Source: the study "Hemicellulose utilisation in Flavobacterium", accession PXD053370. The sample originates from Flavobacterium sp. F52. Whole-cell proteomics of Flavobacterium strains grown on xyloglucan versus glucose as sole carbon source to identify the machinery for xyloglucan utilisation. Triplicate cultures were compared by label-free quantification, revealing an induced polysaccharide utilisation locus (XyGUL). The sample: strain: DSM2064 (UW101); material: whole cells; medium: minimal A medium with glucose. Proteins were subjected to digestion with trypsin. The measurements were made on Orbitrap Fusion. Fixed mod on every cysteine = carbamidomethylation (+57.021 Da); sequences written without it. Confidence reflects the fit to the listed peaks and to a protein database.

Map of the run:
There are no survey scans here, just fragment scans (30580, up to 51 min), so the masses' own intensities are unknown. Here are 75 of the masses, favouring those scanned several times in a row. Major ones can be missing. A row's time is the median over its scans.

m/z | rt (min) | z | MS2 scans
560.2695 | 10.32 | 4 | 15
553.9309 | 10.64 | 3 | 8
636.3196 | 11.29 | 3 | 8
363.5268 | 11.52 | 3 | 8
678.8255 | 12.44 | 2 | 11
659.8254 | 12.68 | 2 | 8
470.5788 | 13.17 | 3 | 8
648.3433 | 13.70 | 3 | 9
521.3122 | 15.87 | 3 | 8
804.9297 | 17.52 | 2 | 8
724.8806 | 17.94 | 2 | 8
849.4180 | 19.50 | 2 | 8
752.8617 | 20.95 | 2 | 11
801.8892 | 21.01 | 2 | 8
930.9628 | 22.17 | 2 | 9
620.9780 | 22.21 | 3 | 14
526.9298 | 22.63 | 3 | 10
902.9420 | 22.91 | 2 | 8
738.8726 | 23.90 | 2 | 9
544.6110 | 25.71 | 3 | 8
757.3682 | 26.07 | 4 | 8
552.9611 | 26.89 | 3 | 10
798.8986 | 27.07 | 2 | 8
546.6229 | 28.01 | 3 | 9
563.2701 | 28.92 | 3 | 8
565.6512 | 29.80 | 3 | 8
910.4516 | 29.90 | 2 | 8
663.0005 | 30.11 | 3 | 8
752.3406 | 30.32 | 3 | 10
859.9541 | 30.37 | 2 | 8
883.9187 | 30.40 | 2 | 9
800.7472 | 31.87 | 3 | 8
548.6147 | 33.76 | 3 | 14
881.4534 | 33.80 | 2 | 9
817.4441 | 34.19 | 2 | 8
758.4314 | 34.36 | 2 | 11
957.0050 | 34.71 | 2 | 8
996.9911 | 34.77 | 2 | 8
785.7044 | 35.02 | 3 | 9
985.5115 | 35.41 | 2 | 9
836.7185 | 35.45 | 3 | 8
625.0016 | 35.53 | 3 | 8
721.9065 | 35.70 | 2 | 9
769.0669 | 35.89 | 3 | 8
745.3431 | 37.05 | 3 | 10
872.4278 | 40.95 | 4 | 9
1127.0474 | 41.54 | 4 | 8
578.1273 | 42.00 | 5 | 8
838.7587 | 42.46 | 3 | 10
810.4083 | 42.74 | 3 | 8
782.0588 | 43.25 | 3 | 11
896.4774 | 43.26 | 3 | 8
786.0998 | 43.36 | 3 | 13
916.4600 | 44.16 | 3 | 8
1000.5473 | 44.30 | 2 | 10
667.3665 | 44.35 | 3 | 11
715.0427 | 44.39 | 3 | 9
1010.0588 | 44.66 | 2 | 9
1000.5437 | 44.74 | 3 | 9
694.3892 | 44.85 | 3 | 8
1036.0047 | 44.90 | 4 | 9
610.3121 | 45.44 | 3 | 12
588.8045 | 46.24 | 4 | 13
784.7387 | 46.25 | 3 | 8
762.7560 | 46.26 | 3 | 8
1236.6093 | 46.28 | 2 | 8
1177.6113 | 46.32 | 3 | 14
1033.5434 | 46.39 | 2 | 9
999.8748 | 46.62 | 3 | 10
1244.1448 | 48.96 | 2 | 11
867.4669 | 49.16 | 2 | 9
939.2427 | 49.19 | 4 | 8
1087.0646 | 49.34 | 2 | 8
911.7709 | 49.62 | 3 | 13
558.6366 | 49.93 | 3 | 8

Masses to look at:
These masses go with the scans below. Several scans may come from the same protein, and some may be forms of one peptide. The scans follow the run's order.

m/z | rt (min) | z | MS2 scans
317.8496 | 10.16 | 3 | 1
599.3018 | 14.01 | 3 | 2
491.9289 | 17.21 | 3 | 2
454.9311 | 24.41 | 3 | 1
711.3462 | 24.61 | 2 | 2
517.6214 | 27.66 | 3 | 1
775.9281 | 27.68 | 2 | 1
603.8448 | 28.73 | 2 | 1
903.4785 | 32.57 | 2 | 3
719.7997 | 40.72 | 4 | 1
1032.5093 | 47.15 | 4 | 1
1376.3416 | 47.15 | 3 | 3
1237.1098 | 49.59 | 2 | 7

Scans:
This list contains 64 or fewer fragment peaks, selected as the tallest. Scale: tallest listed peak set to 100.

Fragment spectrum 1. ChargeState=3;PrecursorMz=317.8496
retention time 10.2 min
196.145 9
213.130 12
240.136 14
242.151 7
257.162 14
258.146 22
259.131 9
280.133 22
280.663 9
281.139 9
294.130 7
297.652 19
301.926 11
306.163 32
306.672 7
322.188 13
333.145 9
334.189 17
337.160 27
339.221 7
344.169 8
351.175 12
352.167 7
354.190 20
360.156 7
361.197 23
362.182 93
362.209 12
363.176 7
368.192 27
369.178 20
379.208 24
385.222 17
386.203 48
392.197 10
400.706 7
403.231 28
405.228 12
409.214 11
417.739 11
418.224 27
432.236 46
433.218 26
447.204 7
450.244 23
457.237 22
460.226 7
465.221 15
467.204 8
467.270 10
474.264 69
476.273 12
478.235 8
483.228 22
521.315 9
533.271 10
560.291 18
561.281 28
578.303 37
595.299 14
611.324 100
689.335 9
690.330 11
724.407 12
ID: VQIHAQQK (highly likely, 95%)
Fragment assignments: 258.146 [y2-NH3], 297.652 [y5-NH3++], 306.163 [y5++], 322.188 [internal-IHA], 337.160 [internal-HAQ], 354.190 [y6-NH3++], 379.208 [internal-QIH], 386.203 [y3-NH3], 403.231 [y3], 418.224 [y7-NH3++], 450.244 [internal-QIHA], 457.237 [y4-NH3], 465.221 [internal-HAQQ], 474.264 [y4], 476.273 [p++], 611.324 [y5], 724.407 [y6]

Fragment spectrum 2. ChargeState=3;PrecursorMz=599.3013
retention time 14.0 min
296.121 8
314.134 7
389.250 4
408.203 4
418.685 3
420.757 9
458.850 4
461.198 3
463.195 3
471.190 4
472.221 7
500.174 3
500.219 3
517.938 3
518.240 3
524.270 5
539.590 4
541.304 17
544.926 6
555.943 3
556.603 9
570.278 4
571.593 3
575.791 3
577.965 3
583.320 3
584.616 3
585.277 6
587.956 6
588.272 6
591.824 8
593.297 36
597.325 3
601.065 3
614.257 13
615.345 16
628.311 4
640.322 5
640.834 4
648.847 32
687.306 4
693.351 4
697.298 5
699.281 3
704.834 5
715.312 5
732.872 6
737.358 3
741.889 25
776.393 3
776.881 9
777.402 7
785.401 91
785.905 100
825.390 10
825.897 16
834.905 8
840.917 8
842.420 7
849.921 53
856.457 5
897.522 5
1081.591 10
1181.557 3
ID: PESWNTPSGPKPENKK (almost certain, 99%)
Fragment assignments: 296.121 [b3-H2O], 314.134 [b3], 389.250 [y3], 420.757 [y7++], 472.221 [a4], 500.219 [b4], 541.304 [y10++], 583.320 [y11-NH3++], 591.824 [y11++], 593.297 [p-H2O+++], 597.325 [y5-H2O], 614.257 [b5], 615.345 [y5], 648.847 [y12++], 687.306 [a6], 697.298 [b6-H2O], 715.312 [b6], 732.872 [y13-H2O++], 741.889 [y13++], 776.393 [y14-H2O++], 776.881 [y14-NH3++], 785.401 [y14++], 785.905 [y14++ isotope], 825.390 [b15++], 825.897 [b15++ isotope], 840.917 [y15-H2O++], 849.921 [y15++], 897.522 [y8], 1081.591 [y10], 1181.557 [b11]

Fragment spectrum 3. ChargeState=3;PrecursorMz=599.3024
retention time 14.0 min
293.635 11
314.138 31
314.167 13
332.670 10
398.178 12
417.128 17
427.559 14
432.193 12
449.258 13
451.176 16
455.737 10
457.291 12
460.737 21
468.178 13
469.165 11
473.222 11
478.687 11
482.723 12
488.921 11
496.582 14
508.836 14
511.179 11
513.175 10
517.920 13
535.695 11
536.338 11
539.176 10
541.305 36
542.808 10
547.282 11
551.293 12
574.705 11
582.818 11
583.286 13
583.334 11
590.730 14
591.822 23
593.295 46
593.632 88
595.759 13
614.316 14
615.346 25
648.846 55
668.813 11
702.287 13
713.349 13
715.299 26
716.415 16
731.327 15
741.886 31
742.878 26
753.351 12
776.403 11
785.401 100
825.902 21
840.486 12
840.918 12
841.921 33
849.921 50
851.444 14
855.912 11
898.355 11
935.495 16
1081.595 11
The same precursor as scan 2 and at about the same time. Shared peaks include that scan's y5, y10, y10++, y11++, y12++, y13++, y14++ and y15++.
ID: PESWNTPSGPKPENKK (almost certain, 99%)
Fragment assignments: 314.138 [b3], 449.258 [y8++], 541.305 [y10++], 582.818 [y11-H2O++], 591.822 [y11++], 593.295 [p-H2O+++], 593.632 [p-NH3+++], 615.346 [y5], 648.846 [y12++], 715.299 [b6], 741.886 [y13++], 776.403 [y14-H2O++], 785.401 [y14++], 840.486 [y7], 840.918 [y15-H2O++], 849.921 [y15++], 1081.595 [y10]

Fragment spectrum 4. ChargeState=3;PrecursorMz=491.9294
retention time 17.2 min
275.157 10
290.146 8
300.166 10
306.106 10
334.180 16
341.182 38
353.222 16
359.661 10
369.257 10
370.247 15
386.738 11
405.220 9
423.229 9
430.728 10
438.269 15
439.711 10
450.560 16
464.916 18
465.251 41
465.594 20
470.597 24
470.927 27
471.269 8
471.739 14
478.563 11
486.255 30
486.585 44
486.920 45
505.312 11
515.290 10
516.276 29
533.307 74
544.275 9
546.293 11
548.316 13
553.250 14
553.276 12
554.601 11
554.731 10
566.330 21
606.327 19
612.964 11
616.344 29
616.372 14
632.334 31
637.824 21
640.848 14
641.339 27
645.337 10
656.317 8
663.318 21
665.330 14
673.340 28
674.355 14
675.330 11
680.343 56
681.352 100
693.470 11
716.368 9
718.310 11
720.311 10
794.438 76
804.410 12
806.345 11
ID: KAGLYM(+15.99)IDQYKK (almost certain, 99%)
Fragment assignments: 275.157 [y4-NH3++], 341.182 [y5++], 353.222 [b4-NH3], 370.247 [b4], 438.269 [y3], 470.597 [p-CH4SO+++], 470.927 [p-CH4SO+++ isotope], 486.255 [p-NH3+++], 486.585 [p-NH3+++ isotope], 486.920 [p-NH3+++ 2nd isotope], 505.312 [a5], 515.290 [b5-H2O], 516.276 [b5-NH3], 533.307 [b5], 548.316 [y4-H2O], 566.330 [y4], 616.344 [b6-CH4SO], 637.824 [y10++], 641.339 [y11-CH4SO++], 663.318 [b6-NH3], 673.340 [y11++], 680.343 [b6], 681.352 [y5], 794.438 [y6]

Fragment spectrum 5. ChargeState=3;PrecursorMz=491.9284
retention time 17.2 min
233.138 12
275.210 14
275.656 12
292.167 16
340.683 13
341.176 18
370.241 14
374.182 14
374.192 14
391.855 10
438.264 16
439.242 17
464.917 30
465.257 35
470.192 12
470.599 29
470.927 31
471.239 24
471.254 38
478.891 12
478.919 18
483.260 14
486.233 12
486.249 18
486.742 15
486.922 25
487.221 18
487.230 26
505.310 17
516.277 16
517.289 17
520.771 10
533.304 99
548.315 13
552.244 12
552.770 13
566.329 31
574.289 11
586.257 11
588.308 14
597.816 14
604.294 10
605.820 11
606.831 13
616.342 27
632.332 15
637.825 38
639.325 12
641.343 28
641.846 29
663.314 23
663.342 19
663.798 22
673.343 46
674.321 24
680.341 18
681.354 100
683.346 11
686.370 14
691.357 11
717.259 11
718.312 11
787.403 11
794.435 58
The same precursor as scan 4 and at about the same time. The peaks in common include that scan's b6, y3, y4, y5, y5++, y6, y10++ and y11++.
ID: KAGLYM(+15.99)IDQYKK (almost certain, 99%)
Fragment assignments: 275.210 [y2], 292.167 [internal-YK], 341.176 [y5++], 370.241 [b4], 438.264 [y3], 439.242 [y7-CH4SO++], 470.599 [p-CH4SO+++], 471.239 [y7++], 486.249 [p-NH3+++], 505.310 [a5], 516.277 [b5-NH3], 520.771 [y8-CH4SO++], 533.304 [b5], 548.315 [y4-H2O], 552.770 [y8++], 566.329 [y4], 605.820 [y10-CH4SO++], 616.342 [b6-CH4SO], 637.825 [y10++], 641.343 [y11-CH4SO++], 641.846 [y11-CH4SO++ isotope], 663.314 [b6-NH3], 663.342 [y5-H2O], 673.343 [y11++], 680.341 [b6], 681.354 [y5], 794.435 [y6]

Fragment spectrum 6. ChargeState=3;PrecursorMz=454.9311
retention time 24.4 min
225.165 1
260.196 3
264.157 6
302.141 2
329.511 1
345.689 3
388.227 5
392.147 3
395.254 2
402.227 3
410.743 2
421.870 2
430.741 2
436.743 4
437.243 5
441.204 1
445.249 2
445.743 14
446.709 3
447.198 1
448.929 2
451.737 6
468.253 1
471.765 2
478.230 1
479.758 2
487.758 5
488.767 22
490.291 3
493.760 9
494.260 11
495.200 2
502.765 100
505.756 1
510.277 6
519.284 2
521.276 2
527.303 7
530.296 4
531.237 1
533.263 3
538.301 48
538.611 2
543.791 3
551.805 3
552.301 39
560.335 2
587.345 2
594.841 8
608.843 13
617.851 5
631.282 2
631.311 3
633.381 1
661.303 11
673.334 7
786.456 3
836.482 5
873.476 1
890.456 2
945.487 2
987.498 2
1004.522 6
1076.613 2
ID: RRVDYLSNVLK (almost certain, 99%)
Source protein: ribonucleoside-diphosphate reductase (nrdB_2, A0AAC9GJJ6, Flavobacterium anhuiense)
Fragment assignments: 260.196 [y2], 264.157 [b4++], 345.689 [b5++], 395.254 [b3-NH3], 402.227 [b6++], 436.743 [b7-H2O++], 445.743 [b7++], 448.929 [p-H2O+++], 478.230 [internal-YLSN], 493.760 [b8-H2O++], 494.260 [b8-NH3++], 502.765 [b8++], 510.277 [b4-NH3], 527.303 [b4], 543.791 [b9-NH3++], 552.301 [b9++], 560.335 [y5], 594.841 [y10-H2O++], 608.843 [b10++], 673.334 [b5-NH3], 836.482 [y7], 987.498 [b8-NH3], 1004.522 [b8]

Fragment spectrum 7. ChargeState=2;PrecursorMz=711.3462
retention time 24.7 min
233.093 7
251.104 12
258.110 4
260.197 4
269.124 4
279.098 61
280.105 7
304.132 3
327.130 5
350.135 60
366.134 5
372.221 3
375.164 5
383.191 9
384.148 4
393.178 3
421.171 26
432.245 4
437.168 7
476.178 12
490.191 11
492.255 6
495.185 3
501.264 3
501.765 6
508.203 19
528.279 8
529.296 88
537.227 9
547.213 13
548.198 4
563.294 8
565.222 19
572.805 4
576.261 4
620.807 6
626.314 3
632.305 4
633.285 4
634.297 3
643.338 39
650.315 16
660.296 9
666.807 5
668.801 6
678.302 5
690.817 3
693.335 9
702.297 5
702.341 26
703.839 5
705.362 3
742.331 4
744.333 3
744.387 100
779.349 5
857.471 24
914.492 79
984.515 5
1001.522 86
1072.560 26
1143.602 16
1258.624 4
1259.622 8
ID: YDAASGITNPGDLK (almost certain, 99%)
Fragment assignments: 251.104 [a2], 258.110 [internal-DAA], 260.197 [y2], 269.124 [internal-NPG], 279.098 [b2], 350.135 [b3], 383.191 [internal-PGDL], 384.148 [internal-NPGD], 393.178 [a4], 421.171 [b4], 432.245 [y4], 490.191 [b5-H2O], 492.255 [y10-H2O++], 501.264 [y10++], 508.203 [b5], 529.296 [y5], 537.227 [a6], 547.213 [b6-H2O], 563.294 [y12-H2O++], 565.222 [b6], 620.807 [y13-H2O++], 626.314 [y6-NH3], 643.338 [y6], 650.315 [a7], 660.296 [b7-H2O], 678.302 [b7], 702.341 [p-H2O++], 744.387 [y7], 779.349 [b8], 857.471 [y8], 914.492 [y9], 1001.522 [y10], 1072.560 [y11], 1143.602 [y12], 1258.624 [y13]

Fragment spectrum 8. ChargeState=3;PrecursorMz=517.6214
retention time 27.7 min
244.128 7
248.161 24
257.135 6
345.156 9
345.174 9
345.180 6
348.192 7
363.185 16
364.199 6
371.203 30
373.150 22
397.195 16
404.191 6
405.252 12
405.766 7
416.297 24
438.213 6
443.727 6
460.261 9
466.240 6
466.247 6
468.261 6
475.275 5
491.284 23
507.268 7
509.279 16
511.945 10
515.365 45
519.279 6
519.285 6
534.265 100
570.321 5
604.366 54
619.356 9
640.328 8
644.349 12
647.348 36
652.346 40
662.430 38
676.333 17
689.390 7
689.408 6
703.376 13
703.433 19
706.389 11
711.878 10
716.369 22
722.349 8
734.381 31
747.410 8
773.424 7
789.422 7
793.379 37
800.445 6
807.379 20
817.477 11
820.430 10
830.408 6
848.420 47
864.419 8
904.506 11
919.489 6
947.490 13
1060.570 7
ID: RVDYLSNVLKDTK (almost certain, 99%)
Source protein: ribonucleoside-diphosphate reductase (nrdB_2, A0AAC9GJJ6, Flavobacterium anhuiense)
Fragment assignments: 244.128 [internal-KD], 248.161 [y2], 345.174 [y3-H2O], 363.185 [y3], 371.203 [b3], 491.284 [y4], 511.945 [p-NH3+++], 534.265 [b4], 604.366 [y5], 619.356 [a5], 647.348 [b5], 652.346 [b11++], 703.433 [y6], 706.389 [a6], 716.369 [b6-H2O], 734.381 [b6], 800.445 [y7-NH3], 817.477 [y7], 820.430 [a7], 830.408 [b7-H2O], 848.420 [b7], 904.506 [y8], 947.490 [b8], 1060.570 [b9]

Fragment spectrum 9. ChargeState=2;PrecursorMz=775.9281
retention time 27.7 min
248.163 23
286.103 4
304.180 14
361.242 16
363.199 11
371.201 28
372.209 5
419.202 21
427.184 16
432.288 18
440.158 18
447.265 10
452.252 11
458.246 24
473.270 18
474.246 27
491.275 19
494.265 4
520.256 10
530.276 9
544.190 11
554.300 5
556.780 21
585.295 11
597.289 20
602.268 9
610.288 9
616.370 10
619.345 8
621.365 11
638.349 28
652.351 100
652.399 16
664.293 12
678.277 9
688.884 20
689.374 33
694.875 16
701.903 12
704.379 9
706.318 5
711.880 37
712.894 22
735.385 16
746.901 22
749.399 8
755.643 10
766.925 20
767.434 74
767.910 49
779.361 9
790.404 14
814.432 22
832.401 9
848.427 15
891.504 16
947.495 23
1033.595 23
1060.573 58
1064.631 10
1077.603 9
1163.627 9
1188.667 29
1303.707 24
The same neutral mass as scan 8, in a different charge state and at about the same time. The peaks in common include that scan's b3, b7, b8, b9, b11++, y2 and y4.
ID: RVDYLSNVLKDTK (almost certain, 99%)
Source protein: ribonucleoside-diphosphate reductase (nrdB_2, A0AAC9GJJ6, Flavobacterium anhuiense)
Fragment assignments: 248.163 [y2], 371.201 [b3], 473.270 [y4-H2O], 474.246 [b8++], 491.275 [y4], 652.351 [b11++], 688.884 [y12-H2O++], 689.374 [y12-NH3++], 766.925 [p-H2O++], 848.427 [b7], 947.495 [b8], 1060.573 [b9], 1163.627 [y10-NH3], 1188.667 [b10], 1303.707 [b11]

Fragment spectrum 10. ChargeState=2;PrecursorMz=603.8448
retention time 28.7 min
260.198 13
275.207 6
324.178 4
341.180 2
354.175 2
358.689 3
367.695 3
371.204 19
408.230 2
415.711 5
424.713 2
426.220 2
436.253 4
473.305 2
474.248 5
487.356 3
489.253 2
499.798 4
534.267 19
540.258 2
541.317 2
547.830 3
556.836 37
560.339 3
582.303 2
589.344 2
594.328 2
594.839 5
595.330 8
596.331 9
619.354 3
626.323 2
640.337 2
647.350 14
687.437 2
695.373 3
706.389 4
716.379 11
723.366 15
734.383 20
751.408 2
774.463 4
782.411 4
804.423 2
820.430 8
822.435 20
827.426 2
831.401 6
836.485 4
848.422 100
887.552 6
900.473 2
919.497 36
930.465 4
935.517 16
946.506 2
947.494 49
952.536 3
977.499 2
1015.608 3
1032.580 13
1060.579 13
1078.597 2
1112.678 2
Against scan 6, the neutral mass is about 156.10 Da lighter. Shared peaks include that scan's y2, y5 and y7. Moved by the same mass, divided by the ion's charge: scan 6's b4 to 371.204 (b3 here), b6++ to 324.178 (b5++ here), b7++ to 367.695 (b6++ here), b8 to 848.422 (b7 here), b8++ to 424.713 (b7++ here).
ID: RVDYLSNVLK (almost certain, 99%)
Source protein: ribonucleoside-diphosphate reductase (nrdB_2, A0AAC9GJJ6, Flavobacterium anhuiense)
Fragment assignments: 260.198 [y2], 324.178 [b5++], 354.175 [b3-NH3], 358.689 [b6-H2O++], 367.695 [b6++], 371.204 [b3], 415.711 [b7-H2O++], 424.713 [b7++], 473.305 [y4], 474.248 [b8++], 534.267 [b4], 560.339 [y5], 594.839 [p-H2O++], 595.330 [p-NH3++], 619.354 [a5], 647.350 [b5], 706.389 [a6], 716.379 [b6-H2O], 734.383 [b6], 820.430 [a7], 831.401 [b7-NH3], 836.485 [y7], 848.422 [b7], 919.497 [a8], 930.465 [b8-NH3], 947.494 [b8], 1032.580 [y9-H2O], 1060.579 [b9]

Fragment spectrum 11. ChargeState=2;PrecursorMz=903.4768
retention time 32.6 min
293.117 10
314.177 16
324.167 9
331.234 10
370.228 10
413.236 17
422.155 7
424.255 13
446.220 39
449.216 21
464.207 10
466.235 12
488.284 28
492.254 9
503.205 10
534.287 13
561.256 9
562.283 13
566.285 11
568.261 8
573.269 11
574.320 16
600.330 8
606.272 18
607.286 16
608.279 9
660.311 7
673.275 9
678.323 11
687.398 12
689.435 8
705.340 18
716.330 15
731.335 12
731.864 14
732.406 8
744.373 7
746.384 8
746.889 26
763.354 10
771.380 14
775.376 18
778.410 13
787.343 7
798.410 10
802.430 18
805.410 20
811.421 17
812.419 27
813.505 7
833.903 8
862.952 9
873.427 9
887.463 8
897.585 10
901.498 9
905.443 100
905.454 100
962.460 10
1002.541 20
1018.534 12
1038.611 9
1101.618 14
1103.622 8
ID: AIEYEVVTVDLKPDSK (almost certain, 99%)
Fragment assignments: 314.177 [b3], 422.155 [internal-EYE], 446.220 [y4], 574.320 [y5], 606.272 [b5], 687.398 [y6], 705.340 [b6], 746.889 [y13++], 778.410 [b14-NH3++], 802.430 [y7], 811.421 [y14++], 887.463 [b8-H2O], 901.498 [y8], 905.454 [b8], 1002.541 [y9], 1101.618 [y10]

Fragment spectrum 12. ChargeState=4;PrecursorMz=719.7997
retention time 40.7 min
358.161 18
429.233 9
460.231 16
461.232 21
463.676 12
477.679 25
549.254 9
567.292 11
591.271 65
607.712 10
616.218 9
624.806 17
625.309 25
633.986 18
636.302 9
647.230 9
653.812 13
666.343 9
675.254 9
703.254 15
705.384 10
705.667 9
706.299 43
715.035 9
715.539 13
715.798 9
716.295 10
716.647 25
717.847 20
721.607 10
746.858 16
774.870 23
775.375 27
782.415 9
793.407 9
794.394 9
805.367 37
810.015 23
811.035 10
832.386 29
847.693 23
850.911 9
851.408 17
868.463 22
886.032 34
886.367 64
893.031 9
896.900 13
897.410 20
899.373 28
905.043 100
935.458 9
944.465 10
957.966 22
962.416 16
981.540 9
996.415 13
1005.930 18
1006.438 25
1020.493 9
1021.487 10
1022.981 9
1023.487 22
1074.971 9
ID: YGDDFMHSMEN(+0.98)GGWDLSKVDMPGMR (almost certain, 98%)
Fragment assignments: 460.231 [y4], 567.292 [y10++], 591.271 [y5], 624.806 [y11++], 625.309 [y11++ isotope], 706.299 [y6], 715.539 [p-NH3++++], 716.647 [y19+++], 717.847 [y12++], 774.870 [y14++], 775.375 [y14++ isotope], 805.367 [y7], 832.386 [y15++], 847.693 [y22+++], 886.032 [y23+++], 886.367 [y23+++ isotope], 896.900 [y16++], 897.410 [y16++ isotope], 905.043 [y24+++], 962.416 [y17++], 1005.930 [y18++], 1006.438 [y18++ isotope], 1020.493 [y9]

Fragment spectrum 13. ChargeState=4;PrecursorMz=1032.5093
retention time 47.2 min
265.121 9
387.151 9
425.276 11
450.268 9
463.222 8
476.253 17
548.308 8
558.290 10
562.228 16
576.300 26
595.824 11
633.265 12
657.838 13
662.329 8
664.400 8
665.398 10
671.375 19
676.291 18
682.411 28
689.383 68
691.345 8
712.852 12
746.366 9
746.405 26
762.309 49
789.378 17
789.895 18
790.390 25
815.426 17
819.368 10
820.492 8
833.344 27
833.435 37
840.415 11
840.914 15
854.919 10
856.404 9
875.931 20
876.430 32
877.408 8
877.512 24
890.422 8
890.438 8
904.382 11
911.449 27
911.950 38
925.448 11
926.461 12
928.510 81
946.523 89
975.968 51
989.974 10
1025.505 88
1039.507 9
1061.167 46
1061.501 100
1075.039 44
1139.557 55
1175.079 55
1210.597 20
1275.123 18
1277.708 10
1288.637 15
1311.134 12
ID: YTPTLLGSIPFMGEAEAAEVVEAANAAYDKGQGLWPTMK (almost certain, 99%)
Fragment assignments: 265.121 [b2], 387.151 [internal-GEAE], 425.276 [internal-PTLL], 463.222 [b4], 476.253 [y4], 548.308 [a5], 558.290 [b5-H2O], 562.228 [internal-PFMGE], 576.300 [b5], 633.265 [internal-PFMGEA], 662.329 [y5], 671.375 [b6-H2O], 689.383 [b6], 746.405 [b7], 815.426 [b8-H2O], 833.435 [b8], 840.415 [y15++], 840.914 [y15++ isotope], 875.931 [y16++], 876.430 [y16++ isotope], 911.449 [y17++], 911.950 [y17++ isotope], 928.510 [b9-H2O], 946.523 [b9], 975.968 [y18++], 1025.505 [y19++], 1061.167 [y30+++], 1061.501 [y30+++ isotope], 1075.039 [y20++], 1139.557 [y21++], 1175.079 [y22++], 1210.597 [y23++], 1275.123 [y24++]

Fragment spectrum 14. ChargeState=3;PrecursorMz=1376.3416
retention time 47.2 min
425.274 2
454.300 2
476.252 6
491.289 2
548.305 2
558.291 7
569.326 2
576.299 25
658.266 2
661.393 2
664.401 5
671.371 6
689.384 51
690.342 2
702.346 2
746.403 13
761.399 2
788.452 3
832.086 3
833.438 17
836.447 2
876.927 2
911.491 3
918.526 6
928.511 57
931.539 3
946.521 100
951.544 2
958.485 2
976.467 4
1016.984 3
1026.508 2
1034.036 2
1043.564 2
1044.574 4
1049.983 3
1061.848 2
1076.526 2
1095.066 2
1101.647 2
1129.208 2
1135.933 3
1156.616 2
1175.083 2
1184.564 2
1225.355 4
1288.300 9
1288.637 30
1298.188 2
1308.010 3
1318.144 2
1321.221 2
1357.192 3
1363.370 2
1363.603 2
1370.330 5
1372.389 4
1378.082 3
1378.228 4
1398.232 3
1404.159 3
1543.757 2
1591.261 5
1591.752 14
The same neutral mass as scan 13, at another charge and at about the same time. The peaks in common include scan 13's b5, b6, b7, b8, b9, y4 and y22++.
ID: YTPTLLGSIPFMGEAEAAEVVEAANAAYDKGQGLWPTMK (about even, 60%)
Fragment assignments: 425.274 [internal-PTLL], 476.252 [y4], 548.305 [a5], 558.291 [b5-H2O], 569.326 [internal-PTLLGS], 576.299 [b5], 661.393 [a6], 671.371 [b6-H2O], 689.384 [b6], 746.403 [b7], 833.438 [b8], 918.526 [a9], 928.511 [b9-H2O], 946.521 [b9], 1016.984 [y19-NH3++], 1043.564 [b10], 1175.083 [y22++], 1288.300 [y37+++], 1288.637 [y37+++ isotope], 1370.330 [p-H2O+++], 1591.261 [y30++], 1591.752 [y30++ isotope]

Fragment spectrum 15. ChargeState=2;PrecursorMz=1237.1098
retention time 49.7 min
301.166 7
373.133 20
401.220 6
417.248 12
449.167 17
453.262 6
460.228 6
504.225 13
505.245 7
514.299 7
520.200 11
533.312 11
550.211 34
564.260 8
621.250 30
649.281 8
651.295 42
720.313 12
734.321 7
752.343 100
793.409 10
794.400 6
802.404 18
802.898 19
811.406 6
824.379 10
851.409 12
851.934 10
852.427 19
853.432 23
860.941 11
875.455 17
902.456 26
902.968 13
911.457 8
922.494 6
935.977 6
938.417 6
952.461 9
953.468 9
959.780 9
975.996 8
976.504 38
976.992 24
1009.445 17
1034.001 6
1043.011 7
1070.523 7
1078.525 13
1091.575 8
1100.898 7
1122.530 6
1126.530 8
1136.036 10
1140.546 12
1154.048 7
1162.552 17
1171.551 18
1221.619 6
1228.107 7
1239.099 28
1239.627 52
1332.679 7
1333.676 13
ID: not identified
A peptide near this m/z would explain some peaks: FVITATGGQTDQISTTVTFDADAI, 2+, precursor 1236.61. Ions: 651.295 [y6], 752.343 [y7], 851.409 [y8], 952.461 [y9], 976.504 [b10], 1140.546 [y11], 1332.679 [b13]

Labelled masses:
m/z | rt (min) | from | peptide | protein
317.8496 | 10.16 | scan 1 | VQIHAQQK | -
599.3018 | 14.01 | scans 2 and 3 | PESWNTPSGPKPENKK | -
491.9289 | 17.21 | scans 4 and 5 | KAGLYM(+15.99)IDQYKK | -
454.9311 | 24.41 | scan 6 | RRVDYLSNVLK | ribonucleoside-diphosphate reductase (A0AAC9GJJ6)
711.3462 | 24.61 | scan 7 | YDAASGITNPGDLK | -
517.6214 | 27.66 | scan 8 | RVDYLSNVLKDTK | ribonucleoside-diphosphate reductase (A0AAC9GJJ6)
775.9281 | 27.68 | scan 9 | RVDYLSNVLKDTK | ribonucleoside-diphosphate reductase (A0AAC9GJJ6)
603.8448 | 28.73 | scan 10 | RVDYLSNVLK | ribonucleoside-diphosphate reductase (A0AAC9GJJ6)
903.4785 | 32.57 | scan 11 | AIEYEVVTVDLKPDSK | -
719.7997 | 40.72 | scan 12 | YGDDFMHSMEN(+0.98)GGWDLSKVDMPGMR | -
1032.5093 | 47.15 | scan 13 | YTPTLLGSIPFMGEAEAAEVVEAANAAYDKGQGLWPTMK | -
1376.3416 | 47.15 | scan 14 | YTPTLLGSIPFMGEAEAAEVVEAANAAYDKGQGLWPTMK (uncertain) | -
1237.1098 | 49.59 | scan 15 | unassigned | -

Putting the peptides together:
- Scans 6, 8, 9 and 10: 3 peptides of ribonucleoside-diphosphate reductase (nrdB_2, A0AAC9GJJ6, Flavobacterium anhuiense). These scans cover residues 128-141 of its 324 residues.